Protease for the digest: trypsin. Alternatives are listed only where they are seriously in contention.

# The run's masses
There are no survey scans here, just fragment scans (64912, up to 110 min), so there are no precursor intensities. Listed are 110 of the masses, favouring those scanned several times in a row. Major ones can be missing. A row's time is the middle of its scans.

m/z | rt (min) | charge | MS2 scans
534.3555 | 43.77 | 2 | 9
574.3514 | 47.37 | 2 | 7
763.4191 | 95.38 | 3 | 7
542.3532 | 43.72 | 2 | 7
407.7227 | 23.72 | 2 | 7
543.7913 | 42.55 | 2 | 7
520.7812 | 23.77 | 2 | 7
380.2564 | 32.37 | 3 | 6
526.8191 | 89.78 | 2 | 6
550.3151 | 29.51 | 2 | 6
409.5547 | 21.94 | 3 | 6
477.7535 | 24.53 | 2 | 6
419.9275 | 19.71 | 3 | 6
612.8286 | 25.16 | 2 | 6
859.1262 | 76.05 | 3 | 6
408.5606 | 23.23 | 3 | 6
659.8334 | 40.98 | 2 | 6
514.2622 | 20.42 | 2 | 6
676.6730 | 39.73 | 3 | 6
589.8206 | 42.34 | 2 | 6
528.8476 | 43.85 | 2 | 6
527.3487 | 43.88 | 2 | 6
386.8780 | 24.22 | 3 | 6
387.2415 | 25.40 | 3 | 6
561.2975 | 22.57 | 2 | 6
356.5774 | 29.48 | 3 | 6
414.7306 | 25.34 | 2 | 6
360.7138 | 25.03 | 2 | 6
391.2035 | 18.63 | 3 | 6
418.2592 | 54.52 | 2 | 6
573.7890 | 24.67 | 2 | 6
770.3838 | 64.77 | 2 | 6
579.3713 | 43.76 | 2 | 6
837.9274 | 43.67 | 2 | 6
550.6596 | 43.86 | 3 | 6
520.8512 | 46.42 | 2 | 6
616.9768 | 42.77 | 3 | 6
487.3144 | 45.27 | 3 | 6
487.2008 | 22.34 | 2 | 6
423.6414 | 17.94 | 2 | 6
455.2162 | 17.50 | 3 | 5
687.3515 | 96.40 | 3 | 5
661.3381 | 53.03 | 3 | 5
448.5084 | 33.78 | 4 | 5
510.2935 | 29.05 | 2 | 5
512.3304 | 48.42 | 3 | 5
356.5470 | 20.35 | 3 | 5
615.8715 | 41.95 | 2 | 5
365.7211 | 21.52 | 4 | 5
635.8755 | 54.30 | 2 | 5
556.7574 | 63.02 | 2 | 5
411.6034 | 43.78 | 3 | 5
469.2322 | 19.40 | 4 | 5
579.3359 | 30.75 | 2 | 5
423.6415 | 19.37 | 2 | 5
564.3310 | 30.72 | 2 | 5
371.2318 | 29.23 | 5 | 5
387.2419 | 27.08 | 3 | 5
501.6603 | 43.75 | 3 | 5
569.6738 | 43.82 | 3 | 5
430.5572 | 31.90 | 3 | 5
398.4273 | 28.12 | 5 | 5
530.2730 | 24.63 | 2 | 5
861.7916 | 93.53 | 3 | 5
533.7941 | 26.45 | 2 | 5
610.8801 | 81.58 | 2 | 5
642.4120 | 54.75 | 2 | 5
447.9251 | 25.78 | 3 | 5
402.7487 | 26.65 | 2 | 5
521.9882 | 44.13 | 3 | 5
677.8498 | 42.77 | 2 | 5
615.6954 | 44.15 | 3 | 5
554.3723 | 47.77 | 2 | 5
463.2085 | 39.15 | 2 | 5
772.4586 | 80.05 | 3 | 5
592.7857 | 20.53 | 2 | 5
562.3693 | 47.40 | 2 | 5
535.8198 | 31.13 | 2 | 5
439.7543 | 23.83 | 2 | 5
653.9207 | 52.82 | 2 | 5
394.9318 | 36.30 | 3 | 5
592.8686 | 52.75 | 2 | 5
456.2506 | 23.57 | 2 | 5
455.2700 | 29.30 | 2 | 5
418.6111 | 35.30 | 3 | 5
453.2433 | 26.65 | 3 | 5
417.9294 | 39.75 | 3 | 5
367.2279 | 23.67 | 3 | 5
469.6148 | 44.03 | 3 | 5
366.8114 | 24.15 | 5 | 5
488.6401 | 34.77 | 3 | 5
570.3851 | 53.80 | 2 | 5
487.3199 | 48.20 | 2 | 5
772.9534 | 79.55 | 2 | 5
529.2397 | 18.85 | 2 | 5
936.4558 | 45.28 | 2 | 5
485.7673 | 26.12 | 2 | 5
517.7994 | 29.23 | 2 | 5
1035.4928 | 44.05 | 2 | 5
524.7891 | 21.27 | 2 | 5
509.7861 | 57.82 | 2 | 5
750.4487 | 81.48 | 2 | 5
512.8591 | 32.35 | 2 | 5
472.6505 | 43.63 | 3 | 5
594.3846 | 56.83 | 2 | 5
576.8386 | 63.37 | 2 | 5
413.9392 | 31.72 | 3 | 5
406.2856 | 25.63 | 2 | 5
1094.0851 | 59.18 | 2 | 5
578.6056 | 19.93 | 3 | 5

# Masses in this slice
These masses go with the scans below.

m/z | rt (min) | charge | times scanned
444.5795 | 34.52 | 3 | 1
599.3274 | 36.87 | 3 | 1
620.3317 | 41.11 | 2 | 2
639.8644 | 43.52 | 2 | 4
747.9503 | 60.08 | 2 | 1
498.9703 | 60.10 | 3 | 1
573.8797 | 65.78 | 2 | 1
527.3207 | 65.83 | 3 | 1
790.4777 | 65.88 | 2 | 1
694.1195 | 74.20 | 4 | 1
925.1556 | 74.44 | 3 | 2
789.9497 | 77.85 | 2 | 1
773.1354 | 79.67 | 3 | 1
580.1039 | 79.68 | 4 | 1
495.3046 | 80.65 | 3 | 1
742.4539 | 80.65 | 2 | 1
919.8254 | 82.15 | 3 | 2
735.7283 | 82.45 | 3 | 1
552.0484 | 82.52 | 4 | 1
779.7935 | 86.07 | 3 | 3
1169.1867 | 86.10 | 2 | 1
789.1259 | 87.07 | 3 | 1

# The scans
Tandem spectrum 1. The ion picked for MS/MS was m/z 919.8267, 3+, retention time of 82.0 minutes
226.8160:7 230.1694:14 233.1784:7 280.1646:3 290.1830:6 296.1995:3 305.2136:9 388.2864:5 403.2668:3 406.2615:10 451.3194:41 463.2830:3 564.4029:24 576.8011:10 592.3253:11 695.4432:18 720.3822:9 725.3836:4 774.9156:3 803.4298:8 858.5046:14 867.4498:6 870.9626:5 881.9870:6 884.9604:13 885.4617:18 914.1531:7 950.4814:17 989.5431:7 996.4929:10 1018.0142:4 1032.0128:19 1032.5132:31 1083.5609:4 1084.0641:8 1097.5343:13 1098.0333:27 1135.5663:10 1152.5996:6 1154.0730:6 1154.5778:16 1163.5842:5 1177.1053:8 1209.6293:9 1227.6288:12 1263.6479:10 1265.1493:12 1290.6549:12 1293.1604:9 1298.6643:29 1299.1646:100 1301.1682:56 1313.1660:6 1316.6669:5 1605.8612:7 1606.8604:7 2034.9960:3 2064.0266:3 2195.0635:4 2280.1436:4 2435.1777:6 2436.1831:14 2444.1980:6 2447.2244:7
Fragment assignments: 305.2136 (cleaved tag), 406.2615 (b1), 451.3194 (y1), 463.2830 (b2), 564.4029 (y2), 576.8011 (b7^2), 592.3253 (b3), 695.4432 (y3), 720.3822 (b4), 725.3836 (b10^2), 774.9156 (b11^2), 803.4298 (b12^2), 858.5046 (y4), 867.4498 (b5), 884.9604 (b13^2), 885.4617 (b13^2 isotope), 914.1531 (parent-NH3^3), 950.4814 (b14^2), 989.5431 (y5), 996.4929 (b6), 1032.0128 (b15^2), 1032.5132 (b15^2 isotope), 1097.5343 (b16^2), 1098.0333 (b16^2 isotope), 1135.5663 (b7-NH3), 1152.5996 (b7), 1154.0730 (b17^2), 1154.5778 (b17^2 isotope), 1209.6293 (y7), 1605.8612 (b12), 1606.8604 (b12 isotope)
Shortlist: {"(+304.21)-TGEQFERPVTVGYMYMLK(+304.21)": "99%"}

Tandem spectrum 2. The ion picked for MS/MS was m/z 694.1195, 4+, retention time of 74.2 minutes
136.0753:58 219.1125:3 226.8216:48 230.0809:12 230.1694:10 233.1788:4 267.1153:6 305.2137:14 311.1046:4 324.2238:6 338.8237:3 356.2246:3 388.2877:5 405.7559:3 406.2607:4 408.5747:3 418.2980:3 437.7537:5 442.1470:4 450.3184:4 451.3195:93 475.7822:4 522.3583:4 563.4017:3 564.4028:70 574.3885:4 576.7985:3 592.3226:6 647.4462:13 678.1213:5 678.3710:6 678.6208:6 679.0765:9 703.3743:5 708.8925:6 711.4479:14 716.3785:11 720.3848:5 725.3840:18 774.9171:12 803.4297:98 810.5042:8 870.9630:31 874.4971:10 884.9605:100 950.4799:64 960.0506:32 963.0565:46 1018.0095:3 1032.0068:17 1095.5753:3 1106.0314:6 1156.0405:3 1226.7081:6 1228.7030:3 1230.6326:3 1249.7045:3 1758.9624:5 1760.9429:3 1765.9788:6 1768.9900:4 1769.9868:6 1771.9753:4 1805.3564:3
Relative to scan 1, this peptide measures about 15.99 Da heavier. Recurring here: that scan's b10^2, b11^2, b12^2, b13^2, b14^2, b15^2, y1 and y2. Moved by the same mass: scan 1's y4 to 874.4971.
Fragment assignments: 136.0753 (Imm-Y), 305.2137 (cleaved tag), 311.1046 (int YM(+15.99)), 324.2238 (y3-CH4SO^2), 356.2246 (y3^2), 405.7559 (y4-CH4SO^2), 406.2607 (b1), 437.7537 (y4^2), 442.1470 (int MYM(+15.99)), 451.3195 (y1), 564.4028 (y2), 576.7985 (b7^2), 592.3226 (b3), 678.1213 (parent-CH4SO^4), 678.3710 (parent-CH4SO^4 isotope), 678.6208 (parent-CH4SO^4 2nd isotope), 716.3785 (b10-H2O^2), 720.3848 (b4), 725.3840 (b10^2), 774.9171 (b11^2), 803.4297 (b12^2), 810.5042 (y4-CH4SO), 874.4971 (y4), 884.9605 (b13^2), 950.4799 (b14^2), 1032.0068 (b15^2), 1760.9429 (y12-NH3)
Shortlist: {"(+304.21)-TGEQFERPVTVGYMYM(+15.99)LK(+304.21)": "99%"}

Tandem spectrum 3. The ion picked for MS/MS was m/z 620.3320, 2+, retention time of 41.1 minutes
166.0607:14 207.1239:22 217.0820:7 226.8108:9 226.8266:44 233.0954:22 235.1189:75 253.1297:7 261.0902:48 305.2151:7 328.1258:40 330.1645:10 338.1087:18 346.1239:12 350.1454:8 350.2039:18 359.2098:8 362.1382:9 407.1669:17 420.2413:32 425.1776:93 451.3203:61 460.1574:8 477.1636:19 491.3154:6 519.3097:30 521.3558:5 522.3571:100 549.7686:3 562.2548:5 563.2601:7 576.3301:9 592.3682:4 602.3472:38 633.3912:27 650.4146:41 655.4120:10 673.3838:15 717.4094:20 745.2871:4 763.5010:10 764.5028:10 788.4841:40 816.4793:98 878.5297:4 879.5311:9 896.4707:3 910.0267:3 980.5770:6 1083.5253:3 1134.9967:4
Fragment assignments: 233.0954 (a2), 261.0902 (b2), 305.2151 (cleaved tag), 330.1645 (int TDL), 346.1239 (int ETD), 362.1382 (b3), 451.3203 (y1), 477.1636 (b4), 522.3571 (y2), 633.3912 (y3-NH3), 650.4146 (y3), 763.5010 (y4), 878.5297 (y5)
Shortlist: {"METDLQAK(+304.21)": "99%"}

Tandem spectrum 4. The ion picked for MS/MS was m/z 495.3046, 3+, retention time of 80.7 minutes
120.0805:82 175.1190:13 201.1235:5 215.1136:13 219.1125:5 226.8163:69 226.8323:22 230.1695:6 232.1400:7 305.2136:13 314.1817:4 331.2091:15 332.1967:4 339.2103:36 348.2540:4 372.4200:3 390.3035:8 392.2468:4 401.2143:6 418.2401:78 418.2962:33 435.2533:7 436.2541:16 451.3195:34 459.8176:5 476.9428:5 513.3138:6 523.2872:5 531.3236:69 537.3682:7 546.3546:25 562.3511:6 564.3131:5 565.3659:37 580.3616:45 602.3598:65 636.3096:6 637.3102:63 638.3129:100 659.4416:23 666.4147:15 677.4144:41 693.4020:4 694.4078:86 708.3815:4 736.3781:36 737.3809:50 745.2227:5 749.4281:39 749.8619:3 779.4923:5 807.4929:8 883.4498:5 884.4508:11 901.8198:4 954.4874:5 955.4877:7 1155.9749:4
Fragment assignments: 120.0805 (Imm-F), 305.2136 (cleaved tag), 339.2103 (y3^2), 390.3035 (a1), 418.2962 (b1), 451.3195 (y1), 537.3682 (a2), 562.3511 (y2-H2O), 565.3659 (b2), 580.3616 (y2), 666.4147 (a3), 677.4144 (y3), 694.4078 (b3), 779.4923 (a4), 807.4929 (b4)
Shortlist: {"(+304.21)-LFEIPEK(+304.21)": "99%"}
Further peaks fit a co-eluting peptide: (+304.21)-MSDVFALSVGR (3+), giving 175.1190 (y1), 232.1400 (y2), 331.2091 (y3), 418.2401 (y4), 523.2872 (b2), 531.3236 (y5), 602.3598 (y6), 638.3129 (b3), 737.3809 (b4), 749.4281 (y7), 884.4508 (b5), 955.4877 (b6)

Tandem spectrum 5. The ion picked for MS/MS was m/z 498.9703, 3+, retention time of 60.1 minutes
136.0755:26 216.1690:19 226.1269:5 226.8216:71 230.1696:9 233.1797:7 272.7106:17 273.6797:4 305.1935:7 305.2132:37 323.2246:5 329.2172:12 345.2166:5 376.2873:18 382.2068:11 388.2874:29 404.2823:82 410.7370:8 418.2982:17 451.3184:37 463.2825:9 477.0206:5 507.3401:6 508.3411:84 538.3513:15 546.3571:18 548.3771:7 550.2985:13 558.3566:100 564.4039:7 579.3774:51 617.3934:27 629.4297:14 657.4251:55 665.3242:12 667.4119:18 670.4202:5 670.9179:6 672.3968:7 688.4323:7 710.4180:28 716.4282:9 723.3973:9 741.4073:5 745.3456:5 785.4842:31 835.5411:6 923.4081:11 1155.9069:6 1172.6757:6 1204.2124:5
Fragment assignments: 305.2132 (cleaved tag), 376.2873 (a1), 382.2068 (int PGVQ), 404.2823 (b1), 451.3184 (y1), 508.3411 (y2), 558.3566 (b3), 579.3774 (y3), 629.4297 (a4), 657.4251 (b4), 710.4180 (y4), 785.4842 (b5)
Shortlist: {"(+304.21)-VPGVQMAGK(+304.21)": "99%"}

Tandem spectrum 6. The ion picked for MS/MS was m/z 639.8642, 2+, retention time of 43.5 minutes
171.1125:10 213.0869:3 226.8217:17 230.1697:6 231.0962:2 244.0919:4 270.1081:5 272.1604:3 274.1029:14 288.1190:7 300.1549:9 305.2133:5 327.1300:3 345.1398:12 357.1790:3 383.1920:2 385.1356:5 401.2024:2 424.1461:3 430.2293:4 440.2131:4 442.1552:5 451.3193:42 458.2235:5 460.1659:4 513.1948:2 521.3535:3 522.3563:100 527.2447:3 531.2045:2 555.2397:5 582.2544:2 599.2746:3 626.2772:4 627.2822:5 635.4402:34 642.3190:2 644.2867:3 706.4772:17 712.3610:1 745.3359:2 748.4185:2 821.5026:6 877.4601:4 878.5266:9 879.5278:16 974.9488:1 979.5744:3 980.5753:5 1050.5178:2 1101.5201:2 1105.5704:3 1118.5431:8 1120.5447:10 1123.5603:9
Fragment assignments: 171.1125 (b2), 213.0869 (int ET-H2O), 231.0962 (int ET), 244.0919 (int GDA), 270.1081 (int GET-H2O), 272.1604 (a3), 274.1029 (int TGD), 288.1190 (int GET), 300.1549 (b3), 305.2133 (cleaved tag), 345.1398 (int GETG), 357.1790 (int GDAI), 383.1920 (b4-H2O), 401.2024 (b4), 430.2293 (a5), 440.2131 (b5-H2O), 451.3193 (y1), 458.2235 (b5), 522.3563 (y2), 555.2397 (b6-H2O), 626.2772 (b7-H2O), 635.4402 (y3), 644.2867 (b7), 706.4772 (y4), 821.5026 (y5), 878.5266 (y6), 979.5744 (y7)
Shortlist: {"LGETGDAIAK(+304.21)": "99%"}

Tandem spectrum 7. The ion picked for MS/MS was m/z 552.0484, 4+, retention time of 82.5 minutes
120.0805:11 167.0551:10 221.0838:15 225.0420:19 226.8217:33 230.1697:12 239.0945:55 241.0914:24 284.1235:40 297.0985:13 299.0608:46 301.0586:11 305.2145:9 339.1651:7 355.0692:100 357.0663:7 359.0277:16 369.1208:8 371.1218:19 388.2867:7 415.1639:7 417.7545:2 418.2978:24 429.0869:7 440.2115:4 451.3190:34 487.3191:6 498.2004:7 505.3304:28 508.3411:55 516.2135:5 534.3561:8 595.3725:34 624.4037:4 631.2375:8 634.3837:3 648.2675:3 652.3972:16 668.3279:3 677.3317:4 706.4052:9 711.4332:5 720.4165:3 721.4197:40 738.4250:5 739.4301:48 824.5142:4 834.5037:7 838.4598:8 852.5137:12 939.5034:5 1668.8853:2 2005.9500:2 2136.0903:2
Fragment assignments: 120.0805 (Imm-F), 284.1235 (int PAD), 305.2145 (cleaved tag), 415.1639 (int PADM), 418.2978 (b1), 451.3190 (y1), 487.3191 (b2-H2O), 505.3304 (b2), 508.3411 (y2), 516.2135 (int PADMT), 595.3725 (y3), 624.4037 (a3), 631.2375 (int PADMTD), 634.3837 (b3-H2O), 652.3972 (b3), 668.3279 (y10-H2O^2), 677.3317 (y10^2), 706.4052 (y4-NH3), 711.4332 (a4), 721.4197 (b4-H2O), 739.4301 (b4), 824.5142 (a5), 834.5037 (b5-H2O), 838.4598 (y5), 852.5137 (b5), 939.5034 (y6)
Shortlist: {"(+304.21)-LSFSLPADMTDQSGK(+304.21)": "99%"}

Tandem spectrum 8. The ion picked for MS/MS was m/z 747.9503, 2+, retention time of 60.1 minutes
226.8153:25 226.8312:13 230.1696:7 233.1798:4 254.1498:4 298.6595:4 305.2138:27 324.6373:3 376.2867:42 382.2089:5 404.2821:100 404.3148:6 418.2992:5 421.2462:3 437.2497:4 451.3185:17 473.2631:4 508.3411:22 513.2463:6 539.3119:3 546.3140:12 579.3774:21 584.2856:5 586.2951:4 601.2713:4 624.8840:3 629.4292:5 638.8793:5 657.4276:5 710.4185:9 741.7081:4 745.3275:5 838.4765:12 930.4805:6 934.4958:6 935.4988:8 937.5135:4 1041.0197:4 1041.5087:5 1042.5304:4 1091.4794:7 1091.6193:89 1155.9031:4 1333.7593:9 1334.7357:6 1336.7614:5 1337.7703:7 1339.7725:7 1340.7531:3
Same neutral mass as scan 5, in a different charge state and at about the same time. Shared peaks include that scan's b1, b4, y1, y2, y3 and y4.
Fragment assignments: 254.1498 (int PGV), 305.2138 (cleaved tag), 376.2867 (a1), 382.2089 (int PGVQ), 404.2821 (b1), 451.3185 (y1), 508.3411 (y2), 513.2463 (int PGVQM), 546.3140 (y8^2), 579.3774 (y3), 584.2856 (int PGVQMA), 629.4292 (a4), 657.4276 (b4), 710.4185 (y4), 838.4765 (y5), 1091.6193 (y8)
Shortlist: {"(+304.21)-VPGVQMAGK(+304.21)": "99%"}

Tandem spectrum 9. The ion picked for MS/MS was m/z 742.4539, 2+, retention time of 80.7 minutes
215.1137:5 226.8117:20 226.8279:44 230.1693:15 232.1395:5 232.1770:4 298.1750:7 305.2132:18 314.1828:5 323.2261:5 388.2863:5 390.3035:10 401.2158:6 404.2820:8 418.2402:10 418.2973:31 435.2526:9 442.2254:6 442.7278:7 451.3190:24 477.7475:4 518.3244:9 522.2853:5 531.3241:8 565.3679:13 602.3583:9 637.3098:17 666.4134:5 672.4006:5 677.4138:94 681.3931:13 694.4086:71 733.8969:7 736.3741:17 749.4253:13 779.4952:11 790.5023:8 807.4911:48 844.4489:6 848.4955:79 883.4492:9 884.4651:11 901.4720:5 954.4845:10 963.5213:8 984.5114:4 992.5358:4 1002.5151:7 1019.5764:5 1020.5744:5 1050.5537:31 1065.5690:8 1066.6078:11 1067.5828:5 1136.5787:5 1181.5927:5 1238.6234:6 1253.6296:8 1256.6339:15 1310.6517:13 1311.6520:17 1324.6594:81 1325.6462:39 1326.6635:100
The same neutral mass as scan 4, in a different charge state and at about the same time. Shared peaks include that scan's b1, b2, b3, b4, y1 and y3.
Fragment assignments: 305.2132 (cleaved tag), 390.3035 (a1), 418.2973 (b1), 451.3190 (y1), 565.3679 (b2), 666.4134 (a3), 677.4138 (y3), 694.4086 (b3), 779.4952 (a4), 790.5023 (y4), 807.4911 (b4), 1066.6078 (y6)
Shortlist: {"(+304.21)-LFEIPEK(+304.21)": "90%"}
Further peaks fit a co-eluting peptide: (+304.21)-MSDVFALSVGR (2+), giving 232.1395 (y2), 418.2402 (y4), 531.3241 (y5), 602.3583 (y6), 749.4253 (y7), 848.4955 (y8), 963.5213 (y9), 1050.5537 (y10)

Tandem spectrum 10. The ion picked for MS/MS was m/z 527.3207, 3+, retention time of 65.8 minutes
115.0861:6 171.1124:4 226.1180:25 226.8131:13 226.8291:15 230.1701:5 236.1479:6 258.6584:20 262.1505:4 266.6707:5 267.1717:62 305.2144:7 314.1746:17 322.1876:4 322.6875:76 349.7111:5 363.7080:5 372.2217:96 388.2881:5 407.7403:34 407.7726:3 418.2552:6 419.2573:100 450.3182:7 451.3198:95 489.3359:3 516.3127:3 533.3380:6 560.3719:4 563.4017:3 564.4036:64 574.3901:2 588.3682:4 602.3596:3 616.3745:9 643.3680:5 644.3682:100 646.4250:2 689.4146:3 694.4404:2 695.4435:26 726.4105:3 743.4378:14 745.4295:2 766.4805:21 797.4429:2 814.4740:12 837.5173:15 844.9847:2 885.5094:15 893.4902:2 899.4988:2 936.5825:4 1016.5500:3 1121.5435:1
Fragment assignments: 171.1124 (int VA), 226.1180 (int PQ), 305.2144 (cleaved tag), 419.2573 (b1), 451.3198 (y1), 516.3127 (b2), 564.4036 (y2), 616.3745 (a3), 644.3682 (b3), 695.4435 (y3), 726.4105 (b4-NH3), 743.4378 (b4), 766.4805 (y4), 797.4429 (b5-NH3), 814.4740 (b5), 837.5173 (y5), 885.5094 (b6), 936.5825 (y6), 1016.5500 (b7)
Shortlist: {"(+304.21)-NPQVAAMLK(+304.21)": "99%"}

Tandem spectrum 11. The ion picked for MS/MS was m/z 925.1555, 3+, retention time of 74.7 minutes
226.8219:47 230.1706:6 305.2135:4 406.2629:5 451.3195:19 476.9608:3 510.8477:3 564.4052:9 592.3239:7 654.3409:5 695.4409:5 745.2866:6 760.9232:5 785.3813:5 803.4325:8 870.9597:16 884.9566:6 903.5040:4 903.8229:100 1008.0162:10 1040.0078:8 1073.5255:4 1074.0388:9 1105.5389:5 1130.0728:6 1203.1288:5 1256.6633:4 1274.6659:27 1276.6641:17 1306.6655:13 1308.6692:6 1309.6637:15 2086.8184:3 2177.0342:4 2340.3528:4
The same neutral mass as scan 2, in a different charge state. A modification may sit on another residue here, which would move the fragments between the two sites. The peaks in common include scan 2's b1, b3, b12^2, b13^2, y1 and y2.
Fragment assignments: 305.2135 (cleaved tag), 406.2629 (b1), 451.3195 (y1), 564.4052 (y2), 592.3239 (b3), 654.3409 (y8-NH3^2), 695.4409 (y3), 803.4325 (b12^2), 884.9566 (b13^2), 903.8229 (parent-CH4SO^3), 1040.0078 (b15^2), 1105.5389 (b16^2)
Shortlist: {"(+304.21)-TGEQFERPVTVGYM(+15.99)YMLK(+304.21)": "90%"}

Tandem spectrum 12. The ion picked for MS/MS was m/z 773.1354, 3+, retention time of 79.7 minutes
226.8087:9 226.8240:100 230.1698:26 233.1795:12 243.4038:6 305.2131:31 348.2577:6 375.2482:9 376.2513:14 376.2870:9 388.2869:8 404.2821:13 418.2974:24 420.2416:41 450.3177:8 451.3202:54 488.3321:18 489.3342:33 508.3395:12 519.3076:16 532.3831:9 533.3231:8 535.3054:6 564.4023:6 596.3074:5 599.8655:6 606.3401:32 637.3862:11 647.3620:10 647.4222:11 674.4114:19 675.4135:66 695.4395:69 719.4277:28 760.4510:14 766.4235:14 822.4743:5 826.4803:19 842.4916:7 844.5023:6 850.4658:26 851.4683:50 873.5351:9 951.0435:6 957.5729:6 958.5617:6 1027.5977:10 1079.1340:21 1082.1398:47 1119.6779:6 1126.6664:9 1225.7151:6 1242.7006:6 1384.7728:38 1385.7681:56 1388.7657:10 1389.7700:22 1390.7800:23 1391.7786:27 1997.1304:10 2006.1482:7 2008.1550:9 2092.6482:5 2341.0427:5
Fragment assignments: 305.2131 (cleaved tag), 376.2870 (a1), 404.2821 (b1), 451.3202 (y1), 508.3395 (y2), 533.3231 (b2), 599.8655 (y5^2), 637.3862 (y3), 647.3620 (b3), 760.4510 (b4), 766.4235 (y4), 873.5351 (b5), 957.5729 (y11^2), 1119.6779 (b7)
Shortlist: {"(+304.21)-VENLLFVK(+304.21)EEGK(+304.21)": "90%"}
Further peaks fit a co-eluting peptide: (+304.21)-DVSIMPFK(+304.21) (2+), giving 519.3076 (b2), 606.3401 (b3), 695.4395 (y3), 719.4277 (b4), 826.4803 (y4), 850.4658 (b5)

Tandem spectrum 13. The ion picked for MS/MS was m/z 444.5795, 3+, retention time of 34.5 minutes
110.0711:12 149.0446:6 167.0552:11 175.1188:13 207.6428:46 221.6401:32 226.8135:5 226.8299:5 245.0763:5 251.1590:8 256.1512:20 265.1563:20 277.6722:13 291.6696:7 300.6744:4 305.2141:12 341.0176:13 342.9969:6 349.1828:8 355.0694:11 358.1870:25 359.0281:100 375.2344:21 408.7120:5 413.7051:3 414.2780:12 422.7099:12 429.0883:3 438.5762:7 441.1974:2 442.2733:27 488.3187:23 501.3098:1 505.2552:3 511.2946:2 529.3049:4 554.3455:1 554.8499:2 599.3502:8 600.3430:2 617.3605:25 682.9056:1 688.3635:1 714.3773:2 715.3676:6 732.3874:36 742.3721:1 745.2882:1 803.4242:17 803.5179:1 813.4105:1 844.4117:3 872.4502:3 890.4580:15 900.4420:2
Fragment assignments: 110.0711 (Imm-H), 175.1188 (y1), 221.6401 (b1^2), 245.0763 (int DE), 256.1512 (b2-H2O^2), 265.1563 (b2^2), 291.6696 (b3-H2O^2), 300.6744 (b3^2), 305.2141 (cleaved tag), 349.1828 (b4-H2O^2), 358.1870 (b4^2), 375.2344 (y3), 413.7051 (b5-H2O^2), 414.2780 (a1), 422.7099 (b5^2), 438.5762 (parent-H2O^3), 442.2733 (b1), 488.3187 (y4), 501.3098 (a2), 511.2946 (b2-H2O), 529.3049 (b2), 599.3502 (y5-H2O), 600.3430 (b3), 617.3605 (y5), 714.3773 (y6-H2O), 715.3676 (b4), 732.3874 (y6), 803.4242 (y7), 844.4117 (b5), 872.4502 (y8-H2O), 890.4580 (y8)
Shortlist: {"(+304.21)-HSADEITVR": "99%"}

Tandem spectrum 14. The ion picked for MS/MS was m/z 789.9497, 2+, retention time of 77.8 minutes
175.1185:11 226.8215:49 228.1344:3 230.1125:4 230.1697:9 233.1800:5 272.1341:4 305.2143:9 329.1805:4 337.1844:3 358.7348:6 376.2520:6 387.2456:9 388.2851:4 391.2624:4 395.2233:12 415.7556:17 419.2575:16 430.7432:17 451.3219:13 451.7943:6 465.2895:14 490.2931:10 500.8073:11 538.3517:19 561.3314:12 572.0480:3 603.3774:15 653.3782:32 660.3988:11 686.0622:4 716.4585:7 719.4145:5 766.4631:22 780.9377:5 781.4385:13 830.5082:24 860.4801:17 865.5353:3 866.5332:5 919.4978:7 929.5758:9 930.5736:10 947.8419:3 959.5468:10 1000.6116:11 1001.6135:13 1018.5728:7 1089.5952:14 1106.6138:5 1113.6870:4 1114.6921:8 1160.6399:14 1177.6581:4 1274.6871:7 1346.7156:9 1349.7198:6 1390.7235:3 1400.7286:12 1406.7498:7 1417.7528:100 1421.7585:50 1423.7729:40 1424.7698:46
Fragment assignments: 175.1185 (y1), 272.1341 (y2-NH3), 305.2143 (cleaved tag), 391.2624 (a1), 419.2575 (b1), 490.2931 (b2), 561.3314 (b3), 660.3988 (b4), 719.4145 (y6), 780.9377 (parent-H2O^2), 781.4385 (parent-NH3^2), 860.4801 (b6), 919.4978 (y8), 959.5468 (b7), 1018.5728 (y9), 1089.5952 (y10), 1106.6138 (b8), 1160.6399 (y11), 1177.6581 (b9)
Shortlist: {"(+304.21)-NAAVEAVFALNR": "99%"}

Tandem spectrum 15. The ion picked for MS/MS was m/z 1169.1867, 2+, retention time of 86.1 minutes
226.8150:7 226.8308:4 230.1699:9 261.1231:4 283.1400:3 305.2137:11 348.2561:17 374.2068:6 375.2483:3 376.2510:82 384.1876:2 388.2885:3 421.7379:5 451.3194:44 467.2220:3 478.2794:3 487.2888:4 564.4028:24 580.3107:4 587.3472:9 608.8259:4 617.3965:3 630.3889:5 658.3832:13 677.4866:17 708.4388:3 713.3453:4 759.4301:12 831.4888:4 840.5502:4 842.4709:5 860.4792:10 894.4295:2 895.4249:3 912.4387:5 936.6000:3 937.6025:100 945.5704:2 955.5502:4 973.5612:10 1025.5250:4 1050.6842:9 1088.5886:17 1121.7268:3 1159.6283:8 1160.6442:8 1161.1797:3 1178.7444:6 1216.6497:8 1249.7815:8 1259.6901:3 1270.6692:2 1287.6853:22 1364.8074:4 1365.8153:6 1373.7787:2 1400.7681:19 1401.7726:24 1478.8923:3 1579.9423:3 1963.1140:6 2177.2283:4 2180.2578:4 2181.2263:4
Fragment assignments: 261.1231 (int PY), 283.1400 (int PNA), 305.2137 (cleaved tag), 348.2561 (a1), 374.2068 (int IPY), 376.2510 (b1), 384.1876 (int PNAT), 451.3194 (y1), 487.2888 (int IPYL), 564.4028 (y2), 587.3472 (b3), 630.3889 (a4), 658.3832 (b4), 677.4866 (y3), 759.4301 (b5), 831.4888 (y13-H2O^2), 840.5502 (y4), 842.4709 (b6-H2O), 860.4792 (b6), 937.6025 (y5), 945.5704 (a7), 955.5502 (b7-H2O), 973.5612 (b7), 1050.6842 (y6), 1088.5886 (b8), 1121.7268 (y7), 1159.6283 (b9), 1178.7444 (y8), 1216.6497 (b10), 1249.7815 (y9), 1259.6901 (a11), 1270.6692 (b11-NH3), 1287.6853 (b11), 1364.8074 (y10), 1365.8153 (y10 isotope), 1400.7681 (b12), 1401.7726 (b12 isotope)
Shortlist: {"(+304.21)-APNATTIDAGAIPYLLK(+304.21)": "99%"}

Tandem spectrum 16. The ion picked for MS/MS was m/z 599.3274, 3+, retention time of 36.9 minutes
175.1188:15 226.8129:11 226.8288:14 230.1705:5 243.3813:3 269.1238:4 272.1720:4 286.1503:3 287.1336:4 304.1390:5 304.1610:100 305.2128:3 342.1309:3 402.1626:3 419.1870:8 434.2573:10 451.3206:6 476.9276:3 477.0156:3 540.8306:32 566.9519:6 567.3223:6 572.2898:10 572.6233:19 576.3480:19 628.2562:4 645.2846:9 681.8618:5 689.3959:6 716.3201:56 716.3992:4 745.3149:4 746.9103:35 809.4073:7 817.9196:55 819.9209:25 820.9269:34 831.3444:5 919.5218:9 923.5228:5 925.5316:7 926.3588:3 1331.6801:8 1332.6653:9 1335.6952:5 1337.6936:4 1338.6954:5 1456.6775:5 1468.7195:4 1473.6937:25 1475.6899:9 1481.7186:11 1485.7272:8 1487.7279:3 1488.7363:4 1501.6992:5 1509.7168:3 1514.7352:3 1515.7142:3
Fragment assignments: 175.1188 (y1), 286.1503 (y2-H2O), 287.1336 (y2-NH3), 304.1610 (y2), 305.2128 (cleaved tag), 342.1309 (int PED), 402.1626 (y3-NH3), 419.1870 (y3), 434.2573 (b1), 540.8306 (b4^2), 576.3480 (b5^2), 628.2562 (y5-NH3), 645.2846 (y5), 681.8618 (y9^2), 689.3959 (b7^2), 716.3201 (y6), 746.9103 (b8^2), 831.3444 (y7)
Shortlist: {"(+304.21)-EVK(+304.21)DAPEDER": "99%"}

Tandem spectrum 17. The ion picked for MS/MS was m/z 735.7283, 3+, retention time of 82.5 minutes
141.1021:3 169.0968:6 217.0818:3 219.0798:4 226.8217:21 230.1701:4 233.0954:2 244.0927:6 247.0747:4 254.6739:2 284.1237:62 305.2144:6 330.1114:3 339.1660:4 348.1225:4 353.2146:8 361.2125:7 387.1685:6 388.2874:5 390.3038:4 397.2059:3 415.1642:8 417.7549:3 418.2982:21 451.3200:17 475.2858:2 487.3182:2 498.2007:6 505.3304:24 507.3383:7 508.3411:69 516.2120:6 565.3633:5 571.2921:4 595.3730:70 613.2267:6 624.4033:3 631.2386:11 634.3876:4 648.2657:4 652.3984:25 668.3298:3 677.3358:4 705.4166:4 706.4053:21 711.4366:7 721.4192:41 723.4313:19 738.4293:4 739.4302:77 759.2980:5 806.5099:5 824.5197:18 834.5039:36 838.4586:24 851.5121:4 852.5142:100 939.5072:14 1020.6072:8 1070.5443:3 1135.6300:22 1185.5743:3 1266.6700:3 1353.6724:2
Same neutral mass as scan 7, in a different charge state and at about the same time. Shared peaks include scan 7's b4, b5, y1, y2, y3, y5, y6 and y10^2.
Fragment assignments: 141.1021 (int PA-CO), 169.0968 (int PA), 217.0818 (int TD), 219.0798 (int DM-CO), 233.0954 (int MT), 244.0927 (int DQ), 247.0747 (int DM), 254.6739 (y2^2), 284.1237 (int PAD), 305.2144 (cleaved tag), 330.1114 (int DMT-H2O), 348.1225 (int DMT), 353.2146 (y4-H2O^2), 390.3038 (a1), 397.2059 (int LPAD), 415.1642 (int PADM), 418.2982 (b1), 451.3200 (y1), 487.3182 (b2-H2O), 505.3304 (b2), 508.3411 (y2), 516.2120 (int PADMT), 595.3730 (y3), 624.4033 (a3), 631.2386 (int PADMTD), 634.3876 (b3-H2O), 652.3984 (b3), 668.3298 (y10-H2O^2), 677.3358 (y10^2), 705.4166 (y4-H2O), 706.4053 (y4-NH3), 711.4366 (a4), 721.4192 (b4-H2O), 723.4313 (y4), 739.4302 (b4), 824.5197 (a5), 834.5039 (b5-H2O), 838.4586 (y5), 852.5142 (b5), 939.5072 (y6), 1020.6072 (b7), 1070.5443 (y7), 1135.6300 (b8), 1185.5743 (y8), 1266.6700 (b9), 1353.6724 (y10)
Shortlist: {"(+304.21)-LSFSLPADMTDQSGK(+304.21)": "99%"}

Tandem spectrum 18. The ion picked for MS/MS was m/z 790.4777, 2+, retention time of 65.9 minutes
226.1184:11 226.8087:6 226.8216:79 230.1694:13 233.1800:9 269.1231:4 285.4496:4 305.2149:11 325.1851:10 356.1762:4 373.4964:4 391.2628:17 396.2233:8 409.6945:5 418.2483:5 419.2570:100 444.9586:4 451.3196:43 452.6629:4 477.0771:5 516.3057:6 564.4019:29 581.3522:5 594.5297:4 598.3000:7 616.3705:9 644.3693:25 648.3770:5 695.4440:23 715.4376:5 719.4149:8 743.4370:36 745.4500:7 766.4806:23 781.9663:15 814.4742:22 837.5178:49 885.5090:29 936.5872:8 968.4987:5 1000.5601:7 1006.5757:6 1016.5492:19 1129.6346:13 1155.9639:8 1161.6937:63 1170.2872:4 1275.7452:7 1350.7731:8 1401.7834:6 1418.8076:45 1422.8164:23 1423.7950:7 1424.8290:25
Same neutral mass as scan 10, in a different charge state and at about the same time. Shared peaks include that scan's b6, b7, y1, y2, y3, y4, y5 and y6.
Fragment assignments: 226.1184 (int PQ), 305.2149 (cleaved tag), 325.1851 (int PQV), 391.2628 (a1), 396.2233 (int PQVA), 419.2570 (b1), 451.3196 (y1), 516.3057 (b2), 564.4019 (y2), 581.3522 (y8^2), 598.3000 (int PQVAAM), 616.3705 (a3), 644.3693 (b3), 695.4440 (y3), 715.4376 (a4), 743.4370 (b4), 766.4806 (y4), 781.9663 (parent-NH3^2), 814.4742 (b5), 837.5178 (y5), 885.5090 (b6), 936.5872 (y6), 1016.5492 (b7), 1129.6346 (b8), 1161.6937 (y8)
Shortlist: {"(+304.21)-NPQVAAMLK(+304.21)": "99%"}

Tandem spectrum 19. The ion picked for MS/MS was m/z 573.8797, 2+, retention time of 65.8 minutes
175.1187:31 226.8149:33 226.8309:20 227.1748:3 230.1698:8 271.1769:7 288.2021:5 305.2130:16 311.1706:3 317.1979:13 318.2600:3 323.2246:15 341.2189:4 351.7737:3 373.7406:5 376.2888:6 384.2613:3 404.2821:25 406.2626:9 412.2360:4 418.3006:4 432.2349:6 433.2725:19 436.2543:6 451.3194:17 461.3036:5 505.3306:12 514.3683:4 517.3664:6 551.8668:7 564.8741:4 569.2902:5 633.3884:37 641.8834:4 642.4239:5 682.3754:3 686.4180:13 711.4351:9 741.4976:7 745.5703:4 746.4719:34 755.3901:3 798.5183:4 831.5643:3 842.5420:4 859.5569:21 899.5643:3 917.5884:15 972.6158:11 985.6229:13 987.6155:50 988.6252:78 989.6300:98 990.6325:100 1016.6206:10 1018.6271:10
Fragment assignments: 175.1187 (y1), 271.1769 (y2-NH3), 288.2021 (y2), 305.2130 (cleaved tag), 341.2189 (int VQI), 384.2613 (y3-NH3), 406.2626 (b1), 505.3306 (b2), 514.3683 (y4), 564.8741 (parent-H2O^2), 633.3884 (b3), 642.4239 (y5), 741.4976 (y6), 746.4719 (b4), 831.5643 (a5), 859.5569 (b5)
Shortlist: {"(+304.21)-TVQILIR": "90%"}

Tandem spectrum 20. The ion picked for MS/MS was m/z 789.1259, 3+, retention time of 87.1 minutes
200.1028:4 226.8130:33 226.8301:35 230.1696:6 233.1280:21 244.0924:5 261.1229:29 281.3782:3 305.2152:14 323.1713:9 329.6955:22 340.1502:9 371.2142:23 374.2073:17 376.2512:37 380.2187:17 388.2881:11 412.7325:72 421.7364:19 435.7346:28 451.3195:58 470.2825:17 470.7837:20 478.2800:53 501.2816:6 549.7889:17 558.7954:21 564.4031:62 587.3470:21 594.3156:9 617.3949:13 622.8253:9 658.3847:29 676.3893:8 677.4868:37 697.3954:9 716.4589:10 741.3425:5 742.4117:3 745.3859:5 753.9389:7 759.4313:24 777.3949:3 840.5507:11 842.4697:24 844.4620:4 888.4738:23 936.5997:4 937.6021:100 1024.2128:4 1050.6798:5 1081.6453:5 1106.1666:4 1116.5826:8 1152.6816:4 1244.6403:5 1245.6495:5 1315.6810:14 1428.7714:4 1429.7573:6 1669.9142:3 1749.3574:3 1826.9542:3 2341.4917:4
Compared with scan 15, the neutral mass is about 28.00 Da heavier. Shared peaks include scan 15's b4, b5, y1, y2, y3, y4, y5 and y6. Shifted by that mass: that scan's b6 to 888.4738, b8 to 1116.5826, b10 to 1244.6403, b11 to 1315.6810, b12 to 1428.7714.
Fragment assignments: 200.1028 (int AGA), 233.1280 (int PY-CO), 244.0924 (int DAG), 261.1229 (int PY), 305.2152 (cleaved tag), 374.2073 (int IPY), 376.2512 (b1), 451.3195 (y1), 564.4031 (y2), 587.3470 (b3), 658.3847 (b4), 677.4868 (y3), 742.4117 (b5-NH3), 759.4313 (b5), 840.5507 (y4), 888.4738 (b6), 937.6021 (y5), 1050.6798 (y6), 1116.5826 (b8), 1244.6403 (b10), 1245.6495 (b10 isotope), 1315.6810 (b11), 1428.7714 (b12)
Shortlist: {"(+304.21)-APNATT(+27.99)IDAGAIPYLLK(+304.21)": "90%"}

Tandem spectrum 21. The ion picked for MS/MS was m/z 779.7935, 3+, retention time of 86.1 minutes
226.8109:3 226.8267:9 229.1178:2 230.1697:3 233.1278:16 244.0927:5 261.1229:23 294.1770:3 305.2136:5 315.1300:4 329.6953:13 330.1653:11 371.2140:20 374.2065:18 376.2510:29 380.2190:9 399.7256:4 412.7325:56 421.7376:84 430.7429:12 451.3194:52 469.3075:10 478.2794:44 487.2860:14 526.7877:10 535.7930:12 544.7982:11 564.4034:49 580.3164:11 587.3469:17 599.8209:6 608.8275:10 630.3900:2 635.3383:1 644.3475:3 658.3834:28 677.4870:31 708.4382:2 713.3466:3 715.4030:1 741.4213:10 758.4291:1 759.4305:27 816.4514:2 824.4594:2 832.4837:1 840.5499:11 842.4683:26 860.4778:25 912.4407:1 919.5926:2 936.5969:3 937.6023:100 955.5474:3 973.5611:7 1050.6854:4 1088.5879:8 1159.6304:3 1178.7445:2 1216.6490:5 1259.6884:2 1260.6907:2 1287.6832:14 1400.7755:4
The same neutral mass as scan 15, in a different charge state and at about the same time. Shared peaks include scan 15's b12, y1, y2, y3, y4, y5, y6 and y8.
Fragment assignments: 229.1178 (int ID), 233.1278 (int PY-CO), 244.0927 (int DAG), 261.1229 (int PY), 305.2136 (cleaved tag), 315.1300 (int DAGA), 330.1653 (int TID), 374.2065 (int IPY), 376.2510 (b1), 451.3194 (y1), 469.3075 (y5^2), 564.4034 (y2), 587.3469 (b3), 630.3900 (a4), 658.3834 (b4), 677.4870 (y3), 741.4213 (b5-H2O), 759.4305 (b5), 832.4837 (a6), 840.5499 (y4), 842.4683 (b6-H2O), 860.4778 (b6), 937.6023 (y5), 955.5474 (b7-H2O), 973.5611 (b7), 1050.6854 (y6), 1088.5879 (b8), 1159.6304 (b9), 1178.7445 (y8), 1216.6490 (b10), 1259.6884 (a11), 1260.6907 (a11 isotope), 1287.6832 (b11), 1400.7755 (b12)
Shortlist: {"(+304.21)-APNATTIDAGAIPYLLK(+304.21)": "99%"}

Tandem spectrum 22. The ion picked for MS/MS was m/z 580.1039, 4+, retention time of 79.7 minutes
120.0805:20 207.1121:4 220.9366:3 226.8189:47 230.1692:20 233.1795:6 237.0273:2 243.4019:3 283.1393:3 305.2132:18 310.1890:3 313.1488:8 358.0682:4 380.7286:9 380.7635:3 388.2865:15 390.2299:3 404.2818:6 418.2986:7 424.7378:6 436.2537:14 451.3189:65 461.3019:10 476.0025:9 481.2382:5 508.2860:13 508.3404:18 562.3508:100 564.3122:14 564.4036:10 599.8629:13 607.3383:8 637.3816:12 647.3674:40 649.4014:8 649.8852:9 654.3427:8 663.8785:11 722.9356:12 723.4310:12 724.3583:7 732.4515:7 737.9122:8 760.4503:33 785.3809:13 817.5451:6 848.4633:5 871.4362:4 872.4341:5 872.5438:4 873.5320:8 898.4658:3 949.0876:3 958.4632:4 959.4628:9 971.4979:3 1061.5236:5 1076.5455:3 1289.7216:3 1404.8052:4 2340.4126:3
Same neutral mass as scan 12, in a different charge state and at about the same time. Recurring here: scan 12's b1, b3, b4, b5, y1, y2, y3 and y5^2.
Fragment assignments: 120.0805 (Imm-F), 305.2132 (cleaved tag), 310.1890 (y3-H2O^2), 404.2818 (b1), 451.3189 (y1), 508.3404 (y2), 599.8629 (y5^2), 637.3816 (y3), 647.3674 (b3), 649.4014 (y6^2), 722.9356 (y7^2), 723.4310 (y7^2 isotope), 732.4515 (a4), 760.4503 (b4), 873.5320 (b5)
Shortlist: {"(+304.21)-VENLLFVK(+304.21)EEGK(+304.21)": "99%"}

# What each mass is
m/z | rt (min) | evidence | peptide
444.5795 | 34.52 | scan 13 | (+304.21)-HSADEITVR
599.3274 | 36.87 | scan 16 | (+304.21)-EVK(+304.21)DAPEDER
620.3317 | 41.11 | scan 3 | METDLQAK(+304.21)
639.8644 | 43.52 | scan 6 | LGETGDAIAK(+304.21)
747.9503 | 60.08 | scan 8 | (+304.21)-VPGVQMAGK(+304.21)
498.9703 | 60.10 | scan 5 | (+304.21)-VPGVQMAGK(+304.21)
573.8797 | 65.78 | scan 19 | (+304.21)-TVQILIR
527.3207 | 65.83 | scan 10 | (+304.21)-NPQVAAMLK(+304.21)
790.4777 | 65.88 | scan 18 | (+304.21)-NPQVAAMLK(+304.21)
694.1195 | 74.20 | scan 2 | (+304.21)-TGEQFERPVTVGYMYM(+15.99)LK(+304.21)
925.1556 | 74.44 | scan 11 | (+304.21)-TGEQFERPVTVGYM(+15.99)YMLK(+304.21)
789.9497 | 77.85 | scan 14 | (+304.21)-NAAVEAVFALNR
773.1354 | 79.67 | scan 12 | (+304.21)-VENLLFVK(+304.21)EEGK(+304.21)
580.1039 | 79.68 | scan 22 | (+304.21)-VENLLFVK(+304.21)EEGK(+304.21)
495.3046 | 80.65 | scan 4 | (+304.21)-LFEIPEK(+304.21)
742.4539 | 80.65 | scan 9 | (+304.21)-LFEIPEK(+304.21)
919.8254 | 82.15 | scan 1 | (+304.21)-TGEQFERPVTVGYMYMLK(+304.21)
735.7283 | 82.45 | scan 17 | (+304.21)-LSFSLPADMTDQSGK(+304.21)
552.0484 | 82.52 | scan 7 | (+304.21)-LSFSLPADMTDQSGK(+304.21)
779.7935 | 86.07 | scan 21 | (+304.21)-APNATTIDAGAIPYLLK(+304.21)
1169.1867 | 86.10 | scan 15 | (+304.21)-APNATTIDAGAIPYLLK(+304.21)
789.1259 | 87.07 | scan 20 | (+304.21)-APNATT(+27.99)IDAGAIPYLLK(+304.21)